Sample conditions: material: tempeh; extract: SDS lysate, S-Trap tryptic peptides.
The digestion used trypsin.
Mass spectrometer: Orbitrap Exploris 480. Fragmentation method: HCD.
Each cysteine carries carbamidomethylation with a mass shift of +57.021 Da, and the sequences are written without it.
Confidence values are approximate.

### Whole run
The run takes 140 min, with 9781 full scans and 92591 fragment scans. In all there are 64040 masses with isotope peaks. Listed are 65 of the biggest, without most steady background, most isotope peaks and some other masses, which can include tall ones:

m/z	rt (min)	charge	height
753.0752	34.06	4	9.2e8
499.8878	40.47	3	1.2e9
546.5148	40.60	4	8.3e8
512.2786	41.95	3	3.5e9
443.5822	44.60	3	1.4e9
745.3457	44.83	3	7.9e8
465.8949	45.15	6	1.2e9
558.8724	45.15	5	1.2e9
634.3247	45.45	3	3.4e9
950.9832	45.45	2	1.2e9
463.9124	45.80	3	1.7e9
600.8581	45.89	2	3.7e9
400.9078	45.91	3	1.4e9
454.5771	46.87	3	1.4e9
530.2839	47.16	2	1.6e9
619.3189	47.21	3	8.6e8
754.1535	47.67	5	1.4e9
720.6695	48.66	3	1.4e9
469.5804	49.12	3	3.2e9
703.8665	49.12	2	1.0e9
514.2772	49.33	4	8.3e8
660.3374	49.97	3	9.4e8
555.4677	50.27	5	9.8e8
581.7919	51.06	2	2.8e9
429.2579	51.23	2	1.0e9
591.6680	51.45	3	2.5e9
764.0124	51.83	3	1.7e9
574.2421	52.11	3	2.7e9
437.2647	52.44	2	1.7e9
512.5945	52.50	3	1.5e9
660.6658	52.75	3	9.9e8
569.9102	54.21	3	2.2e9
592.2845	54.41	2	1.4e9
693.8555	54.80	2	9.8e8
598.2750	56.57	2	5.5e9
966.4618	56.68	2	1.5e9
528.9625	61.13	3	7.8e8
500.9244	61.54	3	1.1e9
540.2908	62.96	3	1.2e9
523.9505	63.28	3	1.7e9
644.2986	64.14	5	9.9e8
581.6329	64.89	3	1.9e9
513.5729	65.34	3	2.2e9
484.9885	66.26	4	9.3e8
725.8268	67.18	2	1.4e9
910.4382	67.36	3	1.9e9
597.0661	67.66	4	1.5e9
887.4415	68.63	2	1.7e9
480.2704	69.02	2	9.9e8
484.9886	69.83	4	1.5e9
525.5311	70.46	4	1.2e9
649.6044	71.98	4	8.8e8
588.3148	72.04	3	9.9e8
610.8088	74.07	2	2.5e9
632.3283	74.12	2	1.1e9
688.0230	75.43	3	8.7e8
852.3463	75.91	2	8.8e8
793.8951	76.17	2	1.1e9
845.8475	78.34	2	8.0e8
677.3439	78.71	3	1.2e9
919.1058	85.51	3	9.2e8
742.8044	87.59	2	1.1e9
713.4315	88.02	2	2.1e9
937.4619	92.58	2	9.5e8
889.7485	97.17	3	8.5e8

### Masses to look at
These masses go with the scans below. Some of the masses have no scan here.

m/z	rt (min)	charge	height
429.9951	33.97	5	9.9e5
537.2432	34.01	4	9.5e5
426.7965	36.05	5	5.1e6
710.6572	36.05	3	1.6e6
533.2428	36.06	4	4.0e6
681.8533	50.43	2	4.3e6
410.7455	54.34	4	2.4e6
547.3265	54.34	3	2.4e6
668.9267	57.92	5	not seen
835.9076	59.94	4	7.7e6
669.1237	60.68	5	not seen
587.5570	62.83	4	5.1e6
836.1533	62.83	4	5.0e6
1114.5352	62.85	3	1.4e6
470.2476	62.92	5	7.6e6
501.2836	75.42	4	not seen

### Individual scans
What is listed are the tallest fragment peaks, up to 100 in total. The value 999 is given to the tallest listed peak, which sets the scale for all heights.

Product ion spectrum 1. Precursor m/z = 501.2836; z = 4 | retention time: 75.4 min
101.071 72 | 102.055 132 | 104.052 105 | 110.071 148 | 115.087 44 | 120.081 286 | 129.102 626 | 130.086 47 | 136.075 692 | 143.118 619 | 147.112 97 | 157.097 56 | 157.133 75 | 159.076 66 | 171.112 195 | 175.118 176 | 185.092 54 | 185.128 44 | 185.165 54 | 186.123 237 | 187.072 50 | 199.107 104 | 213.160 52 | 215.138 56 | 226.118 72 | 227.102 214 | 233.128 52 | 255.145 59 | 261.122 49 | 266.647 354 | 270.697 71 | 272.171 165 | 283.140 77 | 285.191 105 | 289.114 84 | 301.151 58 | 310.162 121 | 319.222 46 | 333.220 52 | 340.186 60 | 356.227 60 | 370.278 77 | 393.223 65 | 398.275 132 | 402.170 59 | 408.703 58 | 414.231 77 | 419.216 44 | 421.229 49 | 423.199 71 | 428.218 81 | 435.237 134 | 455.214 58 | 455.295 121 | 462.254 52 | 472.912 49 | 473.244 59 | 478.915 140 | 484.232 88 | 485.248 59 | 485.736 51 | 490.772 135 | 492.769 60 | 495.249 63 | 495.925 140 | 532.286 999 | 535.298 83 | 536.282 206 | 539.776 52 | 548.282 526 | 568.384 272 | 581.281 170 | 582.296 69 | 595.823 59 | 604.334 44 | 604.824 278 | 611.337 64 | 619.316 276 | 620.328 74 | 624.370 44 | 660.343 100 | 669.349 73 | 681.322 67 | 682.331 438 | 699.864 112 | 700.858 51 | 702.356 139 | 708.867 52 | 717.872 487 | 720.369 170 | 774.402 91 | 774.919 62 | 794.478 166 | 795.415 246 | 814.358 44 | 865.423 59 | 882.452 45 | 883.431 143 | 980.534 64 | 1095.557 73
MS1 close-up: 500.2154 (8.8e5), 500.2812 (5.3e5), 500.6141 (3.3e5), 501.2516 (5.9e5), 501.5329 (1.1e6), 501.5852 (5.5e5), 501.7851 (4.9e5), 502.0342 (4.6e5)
Candidate: AVGKVLPELN[Deamidated]GKLTGMAFR [99%]
Fragment annotation:
102.06 E immonium
104.05 M immonium
120.08 F immonium
143.12 a2
171.11 b2
175.12 y1
285.19 internal VGK
301.15 internal N[Deamidated]GK
333.22 b7²⁺
340.19 internal LPE
356.23 b4
393.22 y3
398.28 internal GKVL
414.23 internal LN[Deamidated]GK
455.21 internal PELN[Deamidated]
455.30 b5
462.25 y8²⁺
478.92 y13³⁺
490.77 y9²⁺
548.28 y10²⁺
568.38 b6
581.28 y5
595.82 y11-H2O²⁺
604.82 y11²⁺
611.34 y17³⁺
660.34 y12-H2O²⁺
669.35 y12²⁺
682.33 y6
708.87 y13-H2O²⁺
717.87 y13²⁺
794.48 b8
795.42 y7
980.53 y9
1095.56 y10

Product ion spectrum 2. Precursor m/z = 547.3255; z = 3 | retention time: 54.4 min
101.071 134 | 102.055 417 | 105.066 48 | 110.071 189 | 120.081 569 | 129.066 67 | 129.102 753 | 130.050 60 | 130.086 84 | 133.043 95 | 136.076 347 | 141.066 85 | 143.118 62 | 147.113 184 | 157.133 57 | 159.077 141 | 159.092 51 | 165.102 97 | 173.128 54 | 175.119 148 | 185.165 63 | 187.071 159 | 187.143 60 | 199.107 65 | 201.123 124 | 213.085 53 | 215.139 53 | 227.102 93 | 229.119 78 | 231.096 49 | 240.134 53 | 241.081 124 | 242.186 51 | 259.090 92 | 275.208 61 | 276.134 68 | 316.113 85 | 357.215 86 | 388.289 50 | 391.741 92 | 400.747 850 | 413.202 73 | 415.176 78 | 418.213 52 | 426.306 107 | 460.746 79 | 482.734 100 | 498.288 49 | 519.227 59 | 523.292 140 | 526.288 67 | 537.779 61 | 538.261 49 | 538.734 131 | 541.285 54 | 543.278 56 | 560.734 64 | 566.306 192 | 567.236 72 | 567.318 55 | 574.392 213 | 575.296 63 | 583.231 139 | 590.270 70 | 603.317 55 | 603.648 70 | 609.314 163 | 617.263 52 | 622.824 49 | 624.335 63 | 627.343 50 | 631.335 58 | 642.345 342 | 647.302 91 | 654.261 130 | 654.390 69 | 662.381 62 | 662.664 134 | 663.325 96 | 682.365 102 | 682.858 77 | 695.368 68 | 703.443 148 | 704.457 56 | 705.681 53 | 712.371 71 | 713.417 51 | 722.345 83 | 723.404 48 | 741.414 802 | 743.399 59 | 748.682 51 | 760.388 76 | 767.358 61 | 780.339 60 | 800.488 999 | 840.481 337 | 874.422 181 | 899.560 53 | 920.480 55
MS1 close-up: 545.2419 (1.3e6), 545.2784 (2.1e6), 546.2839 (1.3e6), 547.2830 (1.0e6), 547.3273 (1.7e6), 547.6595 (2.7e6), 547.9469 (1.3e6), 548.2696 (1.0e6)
Candidate: GEEVKVVVPESVLKK [99%]
Fragment annotation:
102.06 E immonium
129.10 y1-H2O
130.09 y1-NH3
147.11 y1
159.08 a2
187.07 b2
275.21 y2
316.11 b3
357.22 internal EVK
388.29 y3
391.74 y7-H2O²⁺
400.75 y7²⁺
413.20 internal VPES
426.31 internal VKVV
526.29 internal PESVL
543.28 b5
574.39 y5
624.34 b6-H2O
642.35 b6
713.42 a7
723.40 b7-H2O
741.41 b7
800.49 y7
840.48 b8
899.56 y8

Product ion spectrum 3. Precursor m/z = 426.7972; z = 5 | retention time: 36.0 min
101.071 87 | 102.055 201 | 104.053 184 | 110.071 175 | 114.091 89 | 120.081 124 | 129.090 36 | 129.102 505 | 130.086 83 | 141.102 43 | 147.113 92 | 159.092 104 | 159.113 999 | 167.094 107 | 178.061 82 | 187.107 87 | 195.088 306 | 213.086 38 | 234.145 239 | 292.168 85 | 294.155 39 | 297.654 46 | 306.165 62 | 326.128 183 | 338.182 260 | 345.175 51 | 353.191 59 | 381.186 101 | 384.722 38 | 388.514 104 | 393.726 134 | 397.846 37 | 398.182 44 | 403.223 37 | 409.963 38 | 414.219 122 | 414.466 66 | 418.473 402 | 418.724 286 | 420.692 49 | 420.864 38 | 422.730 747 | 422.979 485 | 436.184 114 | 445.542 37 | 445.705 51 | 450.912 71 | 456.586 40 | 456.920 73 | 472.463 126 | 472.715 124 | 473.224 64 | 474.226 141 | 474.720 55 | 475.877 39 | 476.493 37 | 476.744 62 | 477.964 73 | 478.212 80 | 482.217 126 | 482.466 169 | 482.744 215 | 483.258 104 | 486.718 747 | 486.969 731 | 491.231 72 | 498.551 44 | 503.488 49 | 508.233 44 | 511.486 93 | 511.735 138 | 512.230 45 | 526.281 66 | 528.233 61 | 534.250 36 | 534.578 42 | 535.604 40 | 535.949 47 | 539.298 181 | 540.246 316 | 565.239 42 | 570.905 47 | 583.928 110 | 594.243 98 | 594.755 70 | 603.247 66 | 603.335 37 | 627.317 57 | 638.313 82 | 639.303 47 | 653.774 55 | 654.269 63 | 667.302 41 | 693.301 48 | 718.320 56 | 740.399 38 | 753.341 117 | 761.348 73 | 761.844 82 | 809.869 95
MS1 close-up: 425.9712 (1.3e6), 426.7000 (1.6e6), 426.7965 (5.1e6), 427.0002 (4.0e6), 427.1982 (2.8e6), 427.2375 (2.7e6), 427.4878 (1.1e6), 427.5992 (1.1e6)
Candidate: SVGHMPSTKEEGHDFQESK [99%]
Fragment annotation:
101.07 Q immonium
102.06 E immonium
104.05 M immonium
110.07 H immonium
120.08 F immonium
129.10 y1-H2O
130.09 y1-NH3
147.11 y1
159.11 a2
187.11 b2
234.15 y2
294.16 internal VGH
326.13 internal GHM
345.18 y3-H2O
353.19 a4
381.19 b4
445.71 y7²⁺
474.23 y4-NH3
512.23 b5
540.25 y14³⁺
583.93 y15³⁺
594.24 y10-H2O²⁺
603.25 y10²⁺
638.31 y5
667.30 y11²⁺
753.34 y6
761.35 y13²⁺
761.84 y13²⁺ iso1
809.87 y14²⁺

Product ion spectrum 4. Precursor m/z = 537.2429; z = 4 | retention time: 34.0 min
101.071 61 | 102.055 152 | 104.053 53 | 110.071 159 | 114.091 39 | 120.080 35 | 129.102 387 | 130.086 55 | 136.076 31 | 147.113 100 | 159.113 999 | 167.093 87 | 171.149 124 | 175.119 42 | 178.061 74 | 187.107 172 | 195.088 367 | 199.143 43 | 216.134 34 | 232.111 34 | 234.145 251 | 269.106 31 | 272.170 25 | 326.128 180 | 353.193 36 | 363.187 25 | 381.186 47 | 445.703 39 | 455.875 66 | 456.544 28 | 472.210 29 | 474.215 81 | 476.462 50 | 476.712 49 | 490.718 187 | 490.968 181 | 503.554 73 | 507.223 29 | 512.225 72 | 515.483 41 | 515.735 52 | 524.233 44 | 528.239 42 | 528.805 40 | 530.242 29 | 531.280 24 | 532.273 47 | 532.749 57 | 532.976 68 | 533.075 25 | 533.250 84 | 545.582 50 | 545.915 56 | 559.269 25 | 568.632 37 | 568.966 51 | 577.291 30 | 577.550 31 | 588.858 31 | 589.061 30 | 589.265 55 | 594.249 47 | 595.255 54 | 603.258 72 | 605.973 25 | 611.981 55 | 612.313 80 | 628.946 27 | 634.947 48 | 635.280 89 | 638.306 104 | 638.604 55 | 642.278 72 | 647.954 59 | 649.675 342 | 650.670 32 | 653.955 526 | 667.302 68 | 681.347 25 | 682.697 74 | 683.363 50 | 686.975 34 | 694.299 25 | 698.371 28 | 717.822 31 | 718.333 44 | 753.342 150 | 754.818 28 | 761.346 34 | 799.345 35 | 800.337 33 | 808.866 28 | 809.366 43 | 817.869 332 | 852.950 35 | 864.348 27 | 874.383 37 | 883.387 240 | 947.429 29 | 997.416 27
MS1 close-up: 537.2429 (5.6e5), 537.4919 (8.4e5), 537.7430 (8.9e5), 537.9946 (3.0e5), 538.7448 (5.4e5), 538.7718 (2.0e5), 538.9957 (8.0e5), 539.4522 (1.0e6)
Against scan 3, the neutral mass is about 15.99 Da heavier. Recurring here: scan 3's y1, y2, y5, y6, y7²⁺, y10²⁺, y11²⁺ and y13²⁺. Shifted by that mass, divided by the ion's charge: that scan's y14²⁺ to 817.87, y14³⁺ to 545.58, y15³⁺ to 589.27.
Candidate: SVGHMP[Oxidation]STKEEGHDFQESK [95%]; alternatively SVGHM[Oxidation]PSTKEEGHDFQESK [5%]
Fragment annotation, assuming the first:
101.07 Q immonium
102.06 E immonium
104.05 M immonium
110.07 H immonium
120.08 F immonium
129.10 y1-H2O
130.09 y1-NH3
147.11 y1
159.11 a2
167.09 internal GH-CO
187.11 b2
195.09 internal GH
216.13 a3
234.15 y2
269.11 internal HM
326.13 internal GHM
353.19 a4
363.19 y3
381.19 b4
445.70 y7²⁺
474.22 y8²⁺
476.46 y16⁴⁺
476.71 y16⁴⁺ iso1
490.72 y17⁴⁺
490.97 y17⁴⁺ iso1
503.55 b14³⁺
512.23 b5
515.48 y18⁴⁺
515.74 y18⁴⁺ iso1
545.58 y14³⁺
545.92 y14³⁺ iso1
559.27 internal P[Oxidation]STKE
589.27 y15³⁺
594.25 y10-H2O²⁺
595.26 b16³⁺
603.26 y10²⁺
634.95 y16³⁺
635.28 y16³⁺ iso1
638.31 y5
653.96 y17³⁺
667.30 y11²⁺
686.98 y18³⁺
694.30 b7-H2O
717.82 y12²⁺
753.34 y6
754.82 b14²⁺
761.35 y13²⁺
808.87 y14-H2O²⁺
809.37 y14-NH3²⁺
817.87 y14²⁺
874.38 y15-H2O²⁺
883.39 y15²⁺
947.43 y8

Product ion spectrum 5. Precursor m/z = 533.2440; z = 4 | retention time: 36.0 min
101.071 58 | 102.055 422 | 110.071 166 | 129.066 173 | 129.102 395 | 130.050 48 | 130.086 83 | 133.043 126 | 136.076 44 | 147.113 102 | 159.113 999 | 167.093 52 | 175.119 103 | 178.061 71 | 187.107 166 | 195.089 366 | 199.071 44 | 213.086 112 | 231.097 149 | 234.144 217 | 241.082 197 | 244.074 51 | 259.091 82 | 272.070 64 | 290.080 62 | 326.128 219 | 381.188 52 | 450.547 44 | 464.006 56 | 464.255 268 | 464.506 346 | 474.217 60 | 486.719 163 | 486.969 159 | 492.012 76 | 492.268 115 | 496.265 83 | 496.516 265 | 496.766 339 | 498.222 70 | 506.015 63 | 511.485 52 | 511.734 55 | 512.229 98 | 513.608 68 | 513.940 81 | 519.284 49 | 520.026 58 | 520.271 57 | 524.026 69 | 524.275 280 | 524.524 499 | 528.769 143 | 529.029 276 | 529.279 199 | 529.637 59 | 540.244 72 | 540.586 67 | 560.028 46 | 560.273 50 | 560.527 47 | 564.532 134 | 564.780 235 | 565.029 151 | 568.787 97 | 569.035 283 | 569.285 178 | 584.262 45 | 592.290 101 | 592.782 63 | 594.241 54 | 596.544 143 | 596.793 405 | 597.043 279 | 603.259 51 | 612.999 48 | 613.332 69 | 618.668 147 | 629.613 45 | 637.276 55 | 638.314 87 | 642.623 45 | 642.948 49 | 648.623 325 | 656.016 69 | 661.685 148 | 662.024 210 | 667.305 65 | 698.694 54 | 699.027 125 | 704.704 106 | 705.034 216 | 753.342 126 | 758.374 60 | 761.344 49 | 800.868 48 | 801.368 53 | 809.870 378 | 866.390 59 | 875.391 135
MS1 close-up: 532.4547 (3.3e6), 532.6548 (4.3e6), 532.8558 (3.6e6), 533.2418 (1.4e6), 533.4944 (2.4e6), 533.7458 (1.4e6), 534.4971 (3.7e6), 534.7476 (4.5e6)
Same neutral mass as scan 3, at another charge and at about the same time. Recurring here: scan 3's y2, y5, y6, y10²⁺, y11²⁺, y13²⁺, y14²⁺ and y14³⁺.
Candidate: SVGHMPSTKEEGHDFQESK [99%]
Fragment annotation:
101.07 Q immonium
102.06 E immonium
110.07 H immonium
129.10 y1-H2O
130.09 y1-NH3
147.11 y1
159.11 a2
187.11 b2
234.14 y2
326.13 internal GHM
381.19 b4
474.22 y8²⁺
486.72 y17⁴⁺
486.97 y17⁴⁺ iso1
498.22 b14³⁺
511.49 y18⁴⁺
511.73 y18⁴⁺ iso1
512.23 b5
540.24 y14³⁺
603.26 y10²⁺
629.61 y16³⁺
638.31 y5
648.62 y17³⁺
667.31 y11²⁺
753.34 y6
761.34 y13²⁺
800.87 y14-H2O²⁺
801.37 y14-H2O²⁺ iso1
809.87 y14²⁺
866.39 y15-H2O²⁺
875.39 y15²⁺

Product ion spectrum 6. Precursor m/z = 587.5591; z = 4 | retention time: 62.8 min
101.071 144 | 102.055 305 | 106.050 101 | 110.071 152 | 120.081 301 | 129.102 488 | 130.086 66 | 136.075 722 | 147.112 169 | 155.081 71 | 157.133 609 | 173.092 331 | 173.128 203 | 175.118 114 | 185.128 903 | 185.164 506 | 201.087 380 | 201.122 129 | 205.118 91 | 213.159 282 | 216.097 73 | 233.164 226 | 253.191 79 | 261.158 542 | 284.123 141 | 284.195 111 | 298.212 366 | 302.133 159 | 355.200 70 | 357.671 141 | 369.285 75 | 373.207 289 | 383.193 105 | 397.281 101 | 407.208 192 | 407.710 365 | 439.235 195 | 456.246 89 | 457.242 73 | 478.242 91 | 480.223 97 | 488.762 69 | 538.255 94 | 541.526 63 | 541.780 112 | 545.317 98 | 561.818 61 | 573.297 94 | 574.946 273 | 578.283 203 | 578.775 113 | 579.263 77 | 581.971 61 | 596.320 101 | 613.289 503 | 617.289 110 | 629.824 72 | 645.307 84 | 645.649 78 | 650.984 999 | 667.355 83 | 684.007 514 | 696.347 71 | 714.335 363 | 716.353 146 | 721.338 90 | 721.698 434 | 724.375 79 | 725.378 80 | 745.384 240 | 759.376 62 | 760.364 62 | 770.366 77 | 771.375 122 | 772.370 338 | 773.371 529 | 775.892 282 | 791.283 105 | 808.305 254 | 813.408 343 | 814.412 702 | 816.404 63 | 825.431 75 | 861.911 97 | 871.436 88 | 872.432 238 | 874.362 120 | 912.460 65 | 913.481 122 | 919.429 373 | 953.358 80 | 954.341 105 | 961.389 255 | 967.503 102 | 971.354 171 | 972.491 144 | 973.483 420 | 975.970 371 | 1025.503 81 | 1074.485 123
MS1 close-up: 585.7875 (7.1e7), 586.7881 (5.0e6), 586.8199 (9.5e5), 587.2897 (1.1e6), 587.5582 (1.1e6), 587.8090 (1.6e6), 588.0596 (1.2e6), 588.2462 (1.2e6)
Candidate: IALVIDGRGHLQISCPHMSSR [99%]
Fragment annotation:
101.07 Q immonium
110.07 H immonium
157.13 a2
175.12 y1
185.13 b2
284.20 internal ALV
298.21 b3
357.67 y6²⁺
369.29 a4
397.28 b4
480.22 y4
541.53 y19⁴⁺
541.78 y19⁴⁺ iso1
574.95 y15³⁺
613.29 y16³⁺
650.98 y17³⁺
684.01 y18³⁺
714.34 y6
721.70 y19³⁺
745.38 y20³⁺
861.91 y15²⁺
874.36 y7
919.43 y16²⁺
961.39 y8
975.97 y17²⁺
1025.50 y18²⁺
1074.49 y9

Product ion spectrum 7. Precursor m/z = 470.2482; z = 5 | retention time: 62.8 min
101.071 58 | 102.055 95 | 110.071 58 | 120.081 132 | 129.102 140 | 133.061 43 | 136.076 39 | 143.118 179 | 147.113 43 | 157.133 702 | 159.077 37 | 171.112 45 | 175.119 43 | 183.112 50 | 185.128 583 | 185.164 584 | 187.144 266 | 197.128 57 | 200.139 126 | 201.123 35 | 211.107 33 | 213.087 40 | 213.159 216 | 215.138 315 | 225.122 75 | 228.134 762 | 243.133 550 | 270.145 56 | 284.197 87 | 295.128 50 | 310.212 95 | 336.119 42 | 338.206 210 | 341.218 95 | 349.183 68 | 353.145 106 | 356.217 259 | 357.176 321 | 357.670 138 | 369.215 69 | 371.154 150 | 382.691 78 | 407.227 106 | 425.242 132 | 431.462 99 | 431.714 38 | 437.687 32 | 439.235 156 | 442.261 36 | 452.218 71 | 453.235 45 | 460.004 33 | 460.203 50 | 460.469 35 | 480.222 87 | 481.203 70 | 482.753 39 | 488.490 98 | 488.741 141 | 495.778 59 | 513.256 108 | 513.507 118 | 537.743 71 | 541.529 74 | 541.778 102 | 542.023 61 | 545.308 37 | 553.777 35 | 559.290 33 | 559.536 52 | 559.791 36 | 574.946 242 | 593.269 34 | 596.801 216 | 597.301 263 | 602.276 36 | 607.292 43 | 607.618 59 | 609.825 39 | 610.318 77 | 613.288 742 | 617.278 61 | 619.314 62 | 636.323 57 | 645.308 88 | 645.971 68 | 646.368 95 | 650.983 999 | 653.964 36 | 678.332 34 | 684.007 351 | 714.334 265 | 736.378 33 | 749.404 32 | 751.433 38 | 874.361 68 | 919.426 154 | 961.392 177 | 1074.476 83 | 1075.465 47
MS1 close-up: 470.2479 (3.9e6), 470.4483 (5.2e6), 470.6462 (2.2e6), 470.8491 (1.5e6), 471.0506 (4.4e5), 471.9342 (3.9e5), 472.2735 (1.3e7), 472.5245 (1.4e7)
Same neutral mass as scan 6, in a different charge state and at about the same time. The peaks in common include scan 6's y7, y8, y9, y15³⁺, y16²⁺, y16³⁺, y17³⁺ and y18³⁺.
Candidate: IALVIDGRGHLQISCPHMSSR [99%]
Fragment annotation:
101.07 Q immonium
110.07 H immonium
157.13 a2
175.12 y1
185.13 b2
284.20 internal ALV
349.18 y3
357.67 y6²⁺
437.69 y7²⁺
442.26 internal LQIS
480.22 y4
481.20 y8²⁺
537.74 y9²⁺
574.95 y15³⁺
613.29 y16³⁺
617.28 y5
650.98 y17³⁺
684.01 y18³⁺
714.33 y6
874.36 y7
919.43 y16²⁺
961.39 y8
1074.48 y9

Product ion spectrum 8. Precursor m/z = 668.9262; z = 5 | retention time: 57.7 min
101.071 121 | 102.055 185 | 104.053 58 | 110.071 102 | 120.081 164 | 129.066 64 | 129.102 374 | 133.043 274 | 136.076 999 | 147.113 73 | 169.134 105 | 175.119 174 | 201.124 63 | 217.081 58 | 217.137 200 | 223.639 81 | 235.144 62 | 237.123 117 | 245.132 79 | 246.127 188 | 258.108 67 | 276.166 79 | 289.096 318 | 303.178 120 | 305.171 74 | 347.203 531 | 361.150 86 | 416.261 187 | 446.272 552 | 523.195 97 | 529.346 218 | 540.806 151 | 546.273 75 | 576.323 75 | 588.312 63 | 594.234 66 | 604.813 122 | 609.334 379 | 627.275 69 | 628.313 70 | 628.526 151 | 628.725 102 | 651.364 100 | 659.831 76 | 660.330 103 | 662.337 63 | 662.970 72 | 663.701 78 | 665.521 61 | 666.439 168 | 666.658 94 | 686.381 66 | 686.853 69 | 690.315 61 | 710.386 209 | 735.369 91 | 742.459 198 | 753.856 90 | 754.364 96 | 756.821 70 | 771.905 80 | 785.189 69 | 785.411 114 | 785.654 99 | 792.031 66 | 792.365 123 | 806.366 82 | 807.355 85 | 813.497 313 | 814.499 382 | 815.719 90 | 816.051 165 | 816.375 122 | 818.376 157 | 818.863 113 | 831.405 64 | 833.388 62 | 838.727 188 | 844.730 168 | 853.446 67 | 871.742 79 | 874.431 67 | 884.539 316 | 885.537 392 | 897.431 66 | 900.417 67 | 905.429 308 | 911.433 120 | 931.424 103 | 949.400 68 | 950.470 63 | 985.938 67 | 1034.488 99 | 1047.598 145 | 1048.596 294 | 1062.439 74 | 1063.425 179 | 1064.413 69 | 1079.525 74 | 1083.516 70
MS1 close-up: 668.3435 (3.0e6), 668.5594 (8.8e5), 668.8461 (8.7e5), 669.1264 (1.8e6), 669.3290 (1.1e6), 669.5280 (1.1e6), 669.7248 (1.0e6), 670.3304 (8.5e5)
Candidate: KVDEYGNVEKQTDEYGNPVHAASVTYVATR [99%]
Fragment annotation:
101.07 Q immonium
102.06 E immonium
110.07 H immonium
136.08 Y immonium
175.12 y1
223.64 y4²⁺
276.17 y2
305.17 y5²⁺
347.20 y3
446.27 y4
588.31 y11²⁺
609.33 y5
665.52 p-NH3⁵⁺
686.38 y13²⁺
710.39 y6
753.86 b13²⁺
754.36 b13²⁺ iso1
771.91 y15²⁺
792.03 b21³⁺
792.37 b21³⁺ iso1
806.37 b7
815.72 b22³⁺
816.05 b22³⁺ iso1
818.38 b14²⁺
844.73 b23³⁺
853.45 y16²⁺
905.43 b8
911.43 b25³⁺
1034.49 b9
1083.52 b19²⁺
Probable second peptide in the scan: AGCYAANVIIQR (2+), giving b2 129.07, b3 289.10, y2 303.18, y3 416.26, b5 523.20, y4 529.35, b6 594.23, y6 742.46, y7 813.50, y9 1047.60

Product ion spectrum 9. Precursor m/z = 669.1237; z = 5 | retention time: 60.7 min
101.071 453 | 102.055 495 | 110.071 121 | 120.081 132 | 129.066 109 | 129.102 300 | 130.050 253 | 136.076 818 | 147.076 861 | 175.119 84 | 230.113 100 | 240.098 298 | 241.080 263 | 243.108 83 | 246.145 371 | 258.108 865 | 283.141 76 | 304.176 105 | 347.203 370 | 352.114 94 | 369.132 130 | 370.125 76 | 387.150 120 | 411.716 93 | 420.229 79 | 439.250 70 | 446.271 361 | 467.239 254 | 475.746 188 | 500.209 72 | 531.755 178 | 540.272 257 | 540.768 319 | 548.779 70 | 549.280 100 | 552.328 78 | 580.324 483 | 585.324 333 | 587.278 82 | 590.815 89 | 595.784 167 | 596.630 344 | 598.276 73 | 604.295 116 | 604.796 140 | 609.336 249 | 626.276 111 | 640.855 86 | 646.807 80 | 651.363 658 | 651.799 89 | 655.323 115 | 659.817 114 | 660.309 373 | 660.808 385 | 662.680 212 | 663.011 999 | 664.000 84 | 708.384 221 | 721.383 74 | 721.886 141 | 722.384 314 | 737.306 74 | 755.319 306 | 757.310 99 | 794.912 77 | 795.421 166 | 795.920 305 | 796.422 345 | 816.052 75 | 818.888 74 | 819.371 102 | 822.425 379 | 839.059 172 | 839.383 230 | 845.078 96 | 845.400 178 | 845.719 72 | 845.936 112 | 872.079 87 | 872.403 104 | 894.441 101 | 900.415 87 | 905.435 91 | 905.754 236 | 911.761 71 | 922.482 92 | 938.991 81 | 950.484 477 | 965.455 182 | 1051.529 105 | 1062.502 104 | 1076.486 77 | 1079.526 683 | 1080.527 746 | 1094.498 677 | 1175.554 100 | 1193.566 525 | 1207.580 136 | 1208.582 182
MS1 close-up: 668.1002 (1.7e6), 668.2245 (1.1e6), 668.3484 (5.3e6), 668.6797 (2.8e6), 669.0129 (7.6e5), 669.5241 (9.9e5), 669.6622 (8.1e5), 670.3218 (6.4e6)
Candidate: KVDEYGNVEKQTDEYGN[Deamidated]PVHAASVTYVATR [20%]; alternatively KVDEYGNVEKQ[Deamidated]TDEYGNPVHAASVTYVATR [10%]; alternatively KVDEYGNVEKQTDEYGNPVHAASVTYVATR at M+1 [5%]
Fragment annotation, assuming the first:
101.07 Q immonium
102.06 E immonium
110.07 H immonium
136.08 Y immonium
175.12 y1
347.20 y3
446.27 y4
475.75 y9-NH3²⁺
609.34 y5
905.44 b8
911.76 b25³⁺
950.48 y9-NH3

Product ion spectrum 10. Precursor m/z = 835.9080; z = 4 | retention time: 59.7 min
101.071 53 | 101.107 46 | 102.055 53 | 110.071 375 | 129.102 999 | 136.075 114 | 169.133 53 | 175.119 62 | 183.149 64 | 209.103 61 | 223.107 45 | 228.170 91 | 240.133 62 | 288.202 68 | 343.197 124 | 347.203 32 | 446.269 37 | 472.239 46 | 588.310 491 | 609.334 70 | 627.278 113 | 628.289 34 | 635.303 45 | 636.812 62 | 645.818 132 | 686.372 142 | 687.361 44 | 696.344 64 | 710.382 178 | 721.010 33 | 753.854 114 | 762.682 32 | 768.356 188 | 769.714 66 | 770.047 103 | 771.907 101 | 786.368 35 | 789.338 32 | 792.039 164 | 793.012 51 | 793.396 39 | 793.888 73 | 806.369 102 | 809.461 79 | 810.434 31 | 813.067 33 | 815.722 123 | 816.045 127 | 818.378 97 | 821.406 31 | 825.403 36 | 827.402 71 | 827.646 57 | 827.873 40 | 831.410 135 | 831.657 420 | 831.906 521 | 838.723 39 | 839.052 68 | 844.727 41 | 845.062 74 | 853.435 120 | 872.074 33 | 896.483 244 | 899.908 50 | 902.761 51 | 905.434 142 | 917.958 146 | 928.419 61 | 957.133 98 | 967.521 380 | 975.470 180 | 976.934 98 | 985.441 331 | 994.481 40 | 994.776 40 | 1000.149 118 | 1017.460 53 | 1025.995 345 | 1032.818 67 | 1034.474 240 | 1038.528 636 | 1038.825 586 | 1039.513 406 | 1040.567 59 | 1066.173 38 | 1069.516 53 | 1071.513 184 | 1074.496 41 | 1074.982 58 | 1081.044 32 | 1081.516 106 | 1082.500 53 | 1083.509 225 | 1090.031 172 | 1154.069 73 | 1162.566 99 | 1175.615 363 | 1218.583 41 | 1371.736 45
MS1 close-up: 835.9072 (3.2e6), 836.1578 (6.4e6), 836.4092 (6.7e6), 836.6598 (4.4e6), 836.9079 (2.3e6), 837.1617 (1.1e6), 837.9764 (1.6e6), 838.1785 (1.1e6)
Same neutral mass as scan 8, in a different charge state, but 2 min later. Recurring here: that scan's y3, y4, y5, y6, y11²⁺, y13²⁺, y15²⁺ and y16²⁺.
Candidate: KVDEYGNVEKQTDEYGNPVHAASVTYVATR [99%]
Fragment annotation:
101.07 Q immonium
101.11 a1
102.06 E immonium
110.07 H immonium
136.08 Y immonium
175.12 y1
209.10 internal HA
228.17 b2
343.20 b3
347.20 y3
446.27 y4
472.24 b4
588.31 y11²⁺
609.33 y5
635.30 b5
636.81 b11-H2O²⁺
645.82 b11²⁺
686.37 y13²⁺
696.34 b12²⁺
710.38 y6
753.85 b13²⁺
768.36 b20³⁺
769.71 y21³⁺
770.05 y21³⁺ iso1
771.91 y15²⁺
789.34 b7-NH3
792.04 b21³⁺
806.37 b7
815.72 b22³⁺
818.38 b14²⁺
831.41 p-H2O⁴⁺
831.66 p-NH3⁴⁺
831.91 p-NH3⁴⁺ iso1
844.73 b23³⁺
845.06 b23³⁺ iso1
853.44 y16²⁺
896.48 y8
899.91 b15²⁺
905.43 b8
917.96 y17²⁺
928.42 b16²⁺
957.13 y26³⁺
967.52 y9
975.47 y18²⁺
976.93 b17-NH3²⁺
985.44 b17²⁺
1000.15 y27³⁺
1017.46 b9-NH3
1026.00 y19²⁺
1034.47 b9
1071.51 y29³⁺
1074.50 b19-H2O²⁺
1074.98 b19-NH3²⁺
1081.52 y20-NH3²⁺
1083.51 b19²⁺
1090.03 y20²⁺
1154.07 y21²⁺
1162.57 b10
1175.62 y11
1218.58 y22²⁺
1371.74 y13

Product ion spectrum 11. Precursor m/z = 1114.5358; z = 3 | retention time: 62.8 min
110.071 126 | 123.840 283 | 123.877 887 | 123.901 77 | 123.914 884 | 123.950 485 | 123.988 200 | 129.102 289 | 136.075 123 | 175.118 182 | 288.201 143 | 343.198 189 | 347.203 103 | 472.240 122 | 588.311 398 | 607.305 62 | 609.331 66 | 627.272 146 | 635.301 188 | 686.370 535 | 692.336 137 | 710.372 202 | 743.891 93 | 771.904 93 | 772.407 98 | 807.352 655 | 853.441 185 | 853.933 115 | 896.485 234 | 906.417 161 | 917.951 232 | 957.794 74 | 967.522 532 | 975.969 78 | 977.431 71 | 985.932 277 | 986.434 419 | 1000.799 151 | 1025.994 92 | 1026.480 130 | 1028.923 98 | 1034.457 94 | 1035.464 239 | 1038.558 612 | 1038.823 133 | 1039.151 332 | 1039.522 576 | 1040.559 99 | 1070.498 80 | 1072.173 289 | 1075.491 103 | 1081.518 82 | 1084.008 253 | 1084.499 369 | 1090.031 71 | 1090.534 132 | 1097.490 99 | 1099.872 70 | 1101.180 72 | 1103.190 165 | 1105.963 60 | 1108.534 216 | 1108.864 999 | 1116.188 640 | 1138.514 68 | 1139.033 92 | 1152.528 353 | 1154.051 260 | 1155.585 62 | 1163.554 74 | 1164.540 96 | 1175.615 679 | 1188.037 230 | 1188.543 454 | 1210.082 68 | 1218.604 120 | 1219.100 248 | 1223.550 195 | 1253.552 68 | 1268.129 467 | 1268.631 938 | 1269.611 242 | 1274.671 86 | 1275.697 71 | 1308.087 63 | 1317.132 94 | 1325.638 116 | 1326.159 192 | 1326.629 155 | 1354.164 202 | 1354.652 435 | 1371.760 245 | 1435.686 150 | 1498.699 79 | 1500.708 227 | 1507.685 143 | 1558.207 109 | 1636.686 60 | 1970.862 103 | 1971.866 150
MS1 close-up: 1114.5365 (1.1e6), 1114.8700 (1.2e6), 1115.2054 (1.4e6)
Compared with scan 10, this peptide measures about 0.98 Da heavier. Recurring here: that scan's y11²⁺, y13²⁺, y15²⁺, y16²⁺, y17²⁺, y19²⁺, y20²⁺ and y22²⁺. Moved by the same mass, divided by the ion's charge: that scan's b7 to 807.35, b8 to 906.42, b9 to 1035.46, b10 to 1163.55, b17²⁺ to 985.93.
Candidate: KVDEYGN[Deamidated]VEKQTDEYGNPVHAASVTYVATR [99%]
Fragment annotation:
110.07 H immonium
136.08 Y immonium
175.12 y1
343.20 b3
347.20 y3
472.24 b4
588.31 y11²⁺
607.31 a5
609.33 y5
635.30 b5
686.37 y13²⁺
692.34 b6
710.37 y6
771.90 y15²⁺
772.41 y15²⁺ iso1
807.35 b7
853.44 y16²⁺
896.49 y8
906.42 b8
917.95 y17²⁺
967.52 y9
977.43 b17-NH3²⁺
985.93 b17²⁺
986.43 b17²⁺ iso1
1025.99 y19²⁺
1034.46 b18²⁺
1035.46 b9
1038.56 y10
1075.49 b19-NH3²⁺
1081.52 y20-NH3²⁺
1084.01 b19²⁺
1090.03 y20²⁺
1090.53 y20²⁺ iso1
1108.53 p-H2O³⁺
1108.86 p-NH3³⁺
1152.53 b20²⁺
1163.55 b10
1175.62 y11
1188.04 b21²⁺
1188.54 b21²⁺ iso1
1210.08 y22-NH3²⁺
1218.60 y22²⁺
1219.10 y22²⁺ iso1
1223.55 b22²⁺
1268.13 y23²⁺
1268.63 y23²⁺ iso1
1274.67 y12
1308.09 b24-NH3²⁺
1317.13 y24-NH3²⁺
1325.64 y24²⁺
1354.16 y25²⁺
1435.69 y26²⁺
1507.69 b13
1970.86 b17
1971.87 b17 iso1

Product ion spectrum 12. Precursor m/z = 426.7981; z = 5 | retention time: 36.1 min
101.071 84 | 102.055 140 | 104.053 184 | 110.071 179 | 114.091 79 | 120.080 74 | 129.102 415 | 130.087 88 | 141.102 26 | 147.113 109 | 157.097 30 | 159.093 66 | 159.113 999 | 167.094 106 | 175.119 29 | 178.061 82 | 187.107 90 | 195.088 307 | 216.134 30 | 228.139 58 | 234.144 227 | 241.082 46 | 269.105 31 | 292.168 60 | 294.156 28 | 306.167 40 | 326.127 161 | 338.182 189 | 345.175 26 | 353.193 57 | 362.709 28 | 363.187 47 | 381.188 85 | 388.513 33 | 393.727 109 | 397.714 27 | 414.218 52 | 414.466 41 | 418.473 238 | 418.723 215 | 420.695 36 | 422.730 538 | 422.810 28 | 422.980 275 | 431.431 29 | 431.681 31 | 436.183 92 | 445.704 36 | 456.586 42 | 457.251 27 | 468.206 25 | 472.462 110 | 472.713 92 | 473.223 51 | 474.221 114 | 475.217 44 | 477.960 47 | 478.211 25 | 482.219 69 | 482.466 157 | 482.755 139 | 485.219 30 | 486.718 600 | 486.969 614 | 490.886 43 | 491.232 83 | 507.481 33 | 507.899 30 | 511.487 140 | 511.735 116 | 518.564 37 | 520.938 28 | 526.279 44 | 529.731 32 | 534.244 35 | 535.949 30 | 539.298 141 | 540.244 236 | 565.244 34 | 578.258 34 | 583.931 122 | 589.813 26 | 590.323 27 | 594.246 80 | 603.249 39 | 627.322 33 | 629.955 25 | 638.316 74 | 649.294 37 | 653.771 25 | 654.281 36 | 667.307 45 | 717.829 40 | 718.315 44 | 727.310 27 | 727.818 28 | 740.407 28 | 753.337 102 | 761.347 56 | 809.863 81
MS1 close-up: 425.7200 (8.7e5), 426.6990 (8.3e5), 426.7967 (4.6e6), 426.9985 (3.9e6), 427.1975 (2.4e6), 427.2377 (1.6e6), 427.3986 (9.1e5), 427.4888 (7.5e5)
Same precursor as scan 3 and at about the same time. Recurring here: scan 3's y6, y7²⁺, y10²⁺, y11²⁺, y13²⁺, y14²⁺, y14³⁺ and y15³⁺.
Candidate: SVGHMPSTKEEGHDFQESK [99%]
Fragment annotation:
101.07 Q immonium
102.06 E immonium
104.05 M immonium
110.07 H immonium
120.08 F immonium
129.10 y1-H2O
130.09 y1-NH3
147.11 y1
159.11 a2
187.11 b2
216.13 a3
234.14 y2
294.16 internal VGH
326.13 internal GHM
345.18 y3-H2O
353.19 a4
363.19 y3
381.19 b4
445.70 y7²⁺
474.22 y8²⁺
507.90 y13³⁺
529.73 y9-H2O²⁺
540.24 y14³⁺
583.93 y15³⁺
594.25 y10-H2O²⁺
603.25 y10²⁺
638.32 y5
667.31 y11²⁺
717.83 y12²⁺
753.34 y6
761.35 y13²⁺
809.86 y14²⁺

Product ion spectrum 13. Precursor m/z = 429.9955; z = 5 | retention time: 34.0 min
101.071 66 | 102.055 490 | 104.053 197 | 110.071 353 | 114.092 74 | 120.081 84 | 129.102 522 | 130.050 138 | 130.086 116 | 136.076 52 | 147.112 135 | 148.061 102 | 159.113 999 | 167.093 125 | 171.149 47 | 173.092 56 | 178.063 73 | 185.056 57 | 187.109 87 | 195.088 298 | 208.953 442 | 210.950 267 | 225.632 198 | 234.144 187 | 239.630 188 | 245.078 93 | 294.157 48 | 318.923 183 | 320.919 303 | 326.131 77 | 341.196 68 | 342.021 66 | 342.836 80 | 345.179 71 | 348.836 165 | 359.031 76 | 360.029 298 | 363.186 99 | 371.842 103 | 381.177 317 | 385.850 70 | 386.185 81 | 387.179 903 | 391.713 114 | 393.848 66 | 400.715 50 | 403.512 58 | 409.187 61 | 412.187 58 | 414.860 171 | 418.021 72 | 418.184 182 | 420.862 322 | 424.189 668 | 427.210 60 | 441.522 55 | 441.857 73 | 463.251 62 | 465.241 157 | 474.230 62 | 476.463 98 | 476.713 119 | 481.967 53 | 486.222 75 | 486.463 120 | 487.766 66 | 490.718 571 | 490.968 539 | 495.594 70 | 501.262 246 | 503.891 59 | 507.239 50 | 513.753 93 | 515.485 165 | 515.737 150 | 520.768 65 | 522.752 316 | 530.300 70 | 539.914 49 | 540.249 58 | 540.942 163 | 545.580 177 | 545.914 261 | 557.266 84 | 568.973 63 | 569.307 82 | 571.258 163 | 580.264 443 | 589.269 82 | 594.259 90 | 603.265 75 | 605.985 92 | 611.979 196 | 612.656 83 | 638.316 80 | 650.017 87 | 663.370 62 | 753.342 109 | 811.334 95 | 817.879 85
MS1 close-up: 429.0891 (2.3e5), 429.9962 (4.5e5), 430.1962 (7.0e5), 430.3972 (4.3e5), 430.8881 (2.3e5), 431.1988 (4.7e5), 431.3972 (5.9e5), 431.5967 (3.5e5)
The same neutral mass as scan 4, at another charge and at about the same time. A modification may sit on another residue here, which would move the fragments between the two sites. The peaks in common include scan 4's b2, y1, y2, y3, y5, y6, y10²⁺ and y15³⁺.
Candidate: SVGHM[Oxidation]PSTKEEGHDFQESK [75%]; alternatively SVGHMP[Oxidation]STKEEGHDFQESK [10%]
Fragment annotation, assuming the first:
101.07 Q immonium
102.06 E immonium
104.05 M immonium
110.07 H immonium
120.08 F immonium
129.10 y1-H2O
130.09 y1-NH3
147.11 y1
159.11 a2
173.09 y3-H2O²⁺
187.11 b2
234.14 y2
345.18 y3-H2O
363.19 y3
540.25 y14³⁺
589.27 y15³⁺
594.26 y10-H2O²⁺
603.27 y10²⁺
638.32 y5
753.34 y6

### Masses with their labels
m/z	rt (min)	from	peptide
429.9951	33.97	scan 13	SVGHM[Oxidation]PSTKEEGHDFQESK (site uncertain)
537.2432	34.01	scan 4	SVGHMP[Oxidation]STKEEGHDFQESK (site uncertain)
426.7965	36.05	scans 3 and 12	SVGHMPSTKEEGHDFQESK
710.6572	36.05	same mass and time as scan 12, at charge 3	SVGHMPSTKEEGHDFQESK
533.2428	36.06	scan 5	SVGHMPSTKEEGHDFQESK
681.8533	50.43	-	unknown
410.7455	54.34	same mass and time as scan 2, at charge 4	GEEVKVVVPESVLKK
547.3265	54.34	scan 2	GEEVKVVVPESVLKK
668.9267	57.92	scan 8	KVDEYGNVEKQTDEYGNPVHAASVTYVATR
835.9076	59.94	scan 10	KVDEYGNVEKQTDEYGNPVHAASVTYVATR
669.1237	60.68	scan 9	KVDEYGNVEKQTDEYGN[Deamidated]PVHAASVTYVATR (only a guess)
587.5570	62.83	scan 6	IALVIDGRGHLQISCPHMSSR
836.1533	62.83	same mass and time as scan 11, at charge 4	KVDEYGN[Deamidated]VEKQTDEYGNPVHAASVTYVATR
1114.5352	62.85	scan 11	KVDEYGN[Deamidated]VEKQTDEYGNPVHAASVTYVATR
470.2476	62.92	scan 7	IALVIDGRGHLQISCPHMSSR
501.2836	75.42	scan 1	AVGKVLPELN[Deamidated]GKLTGMAFR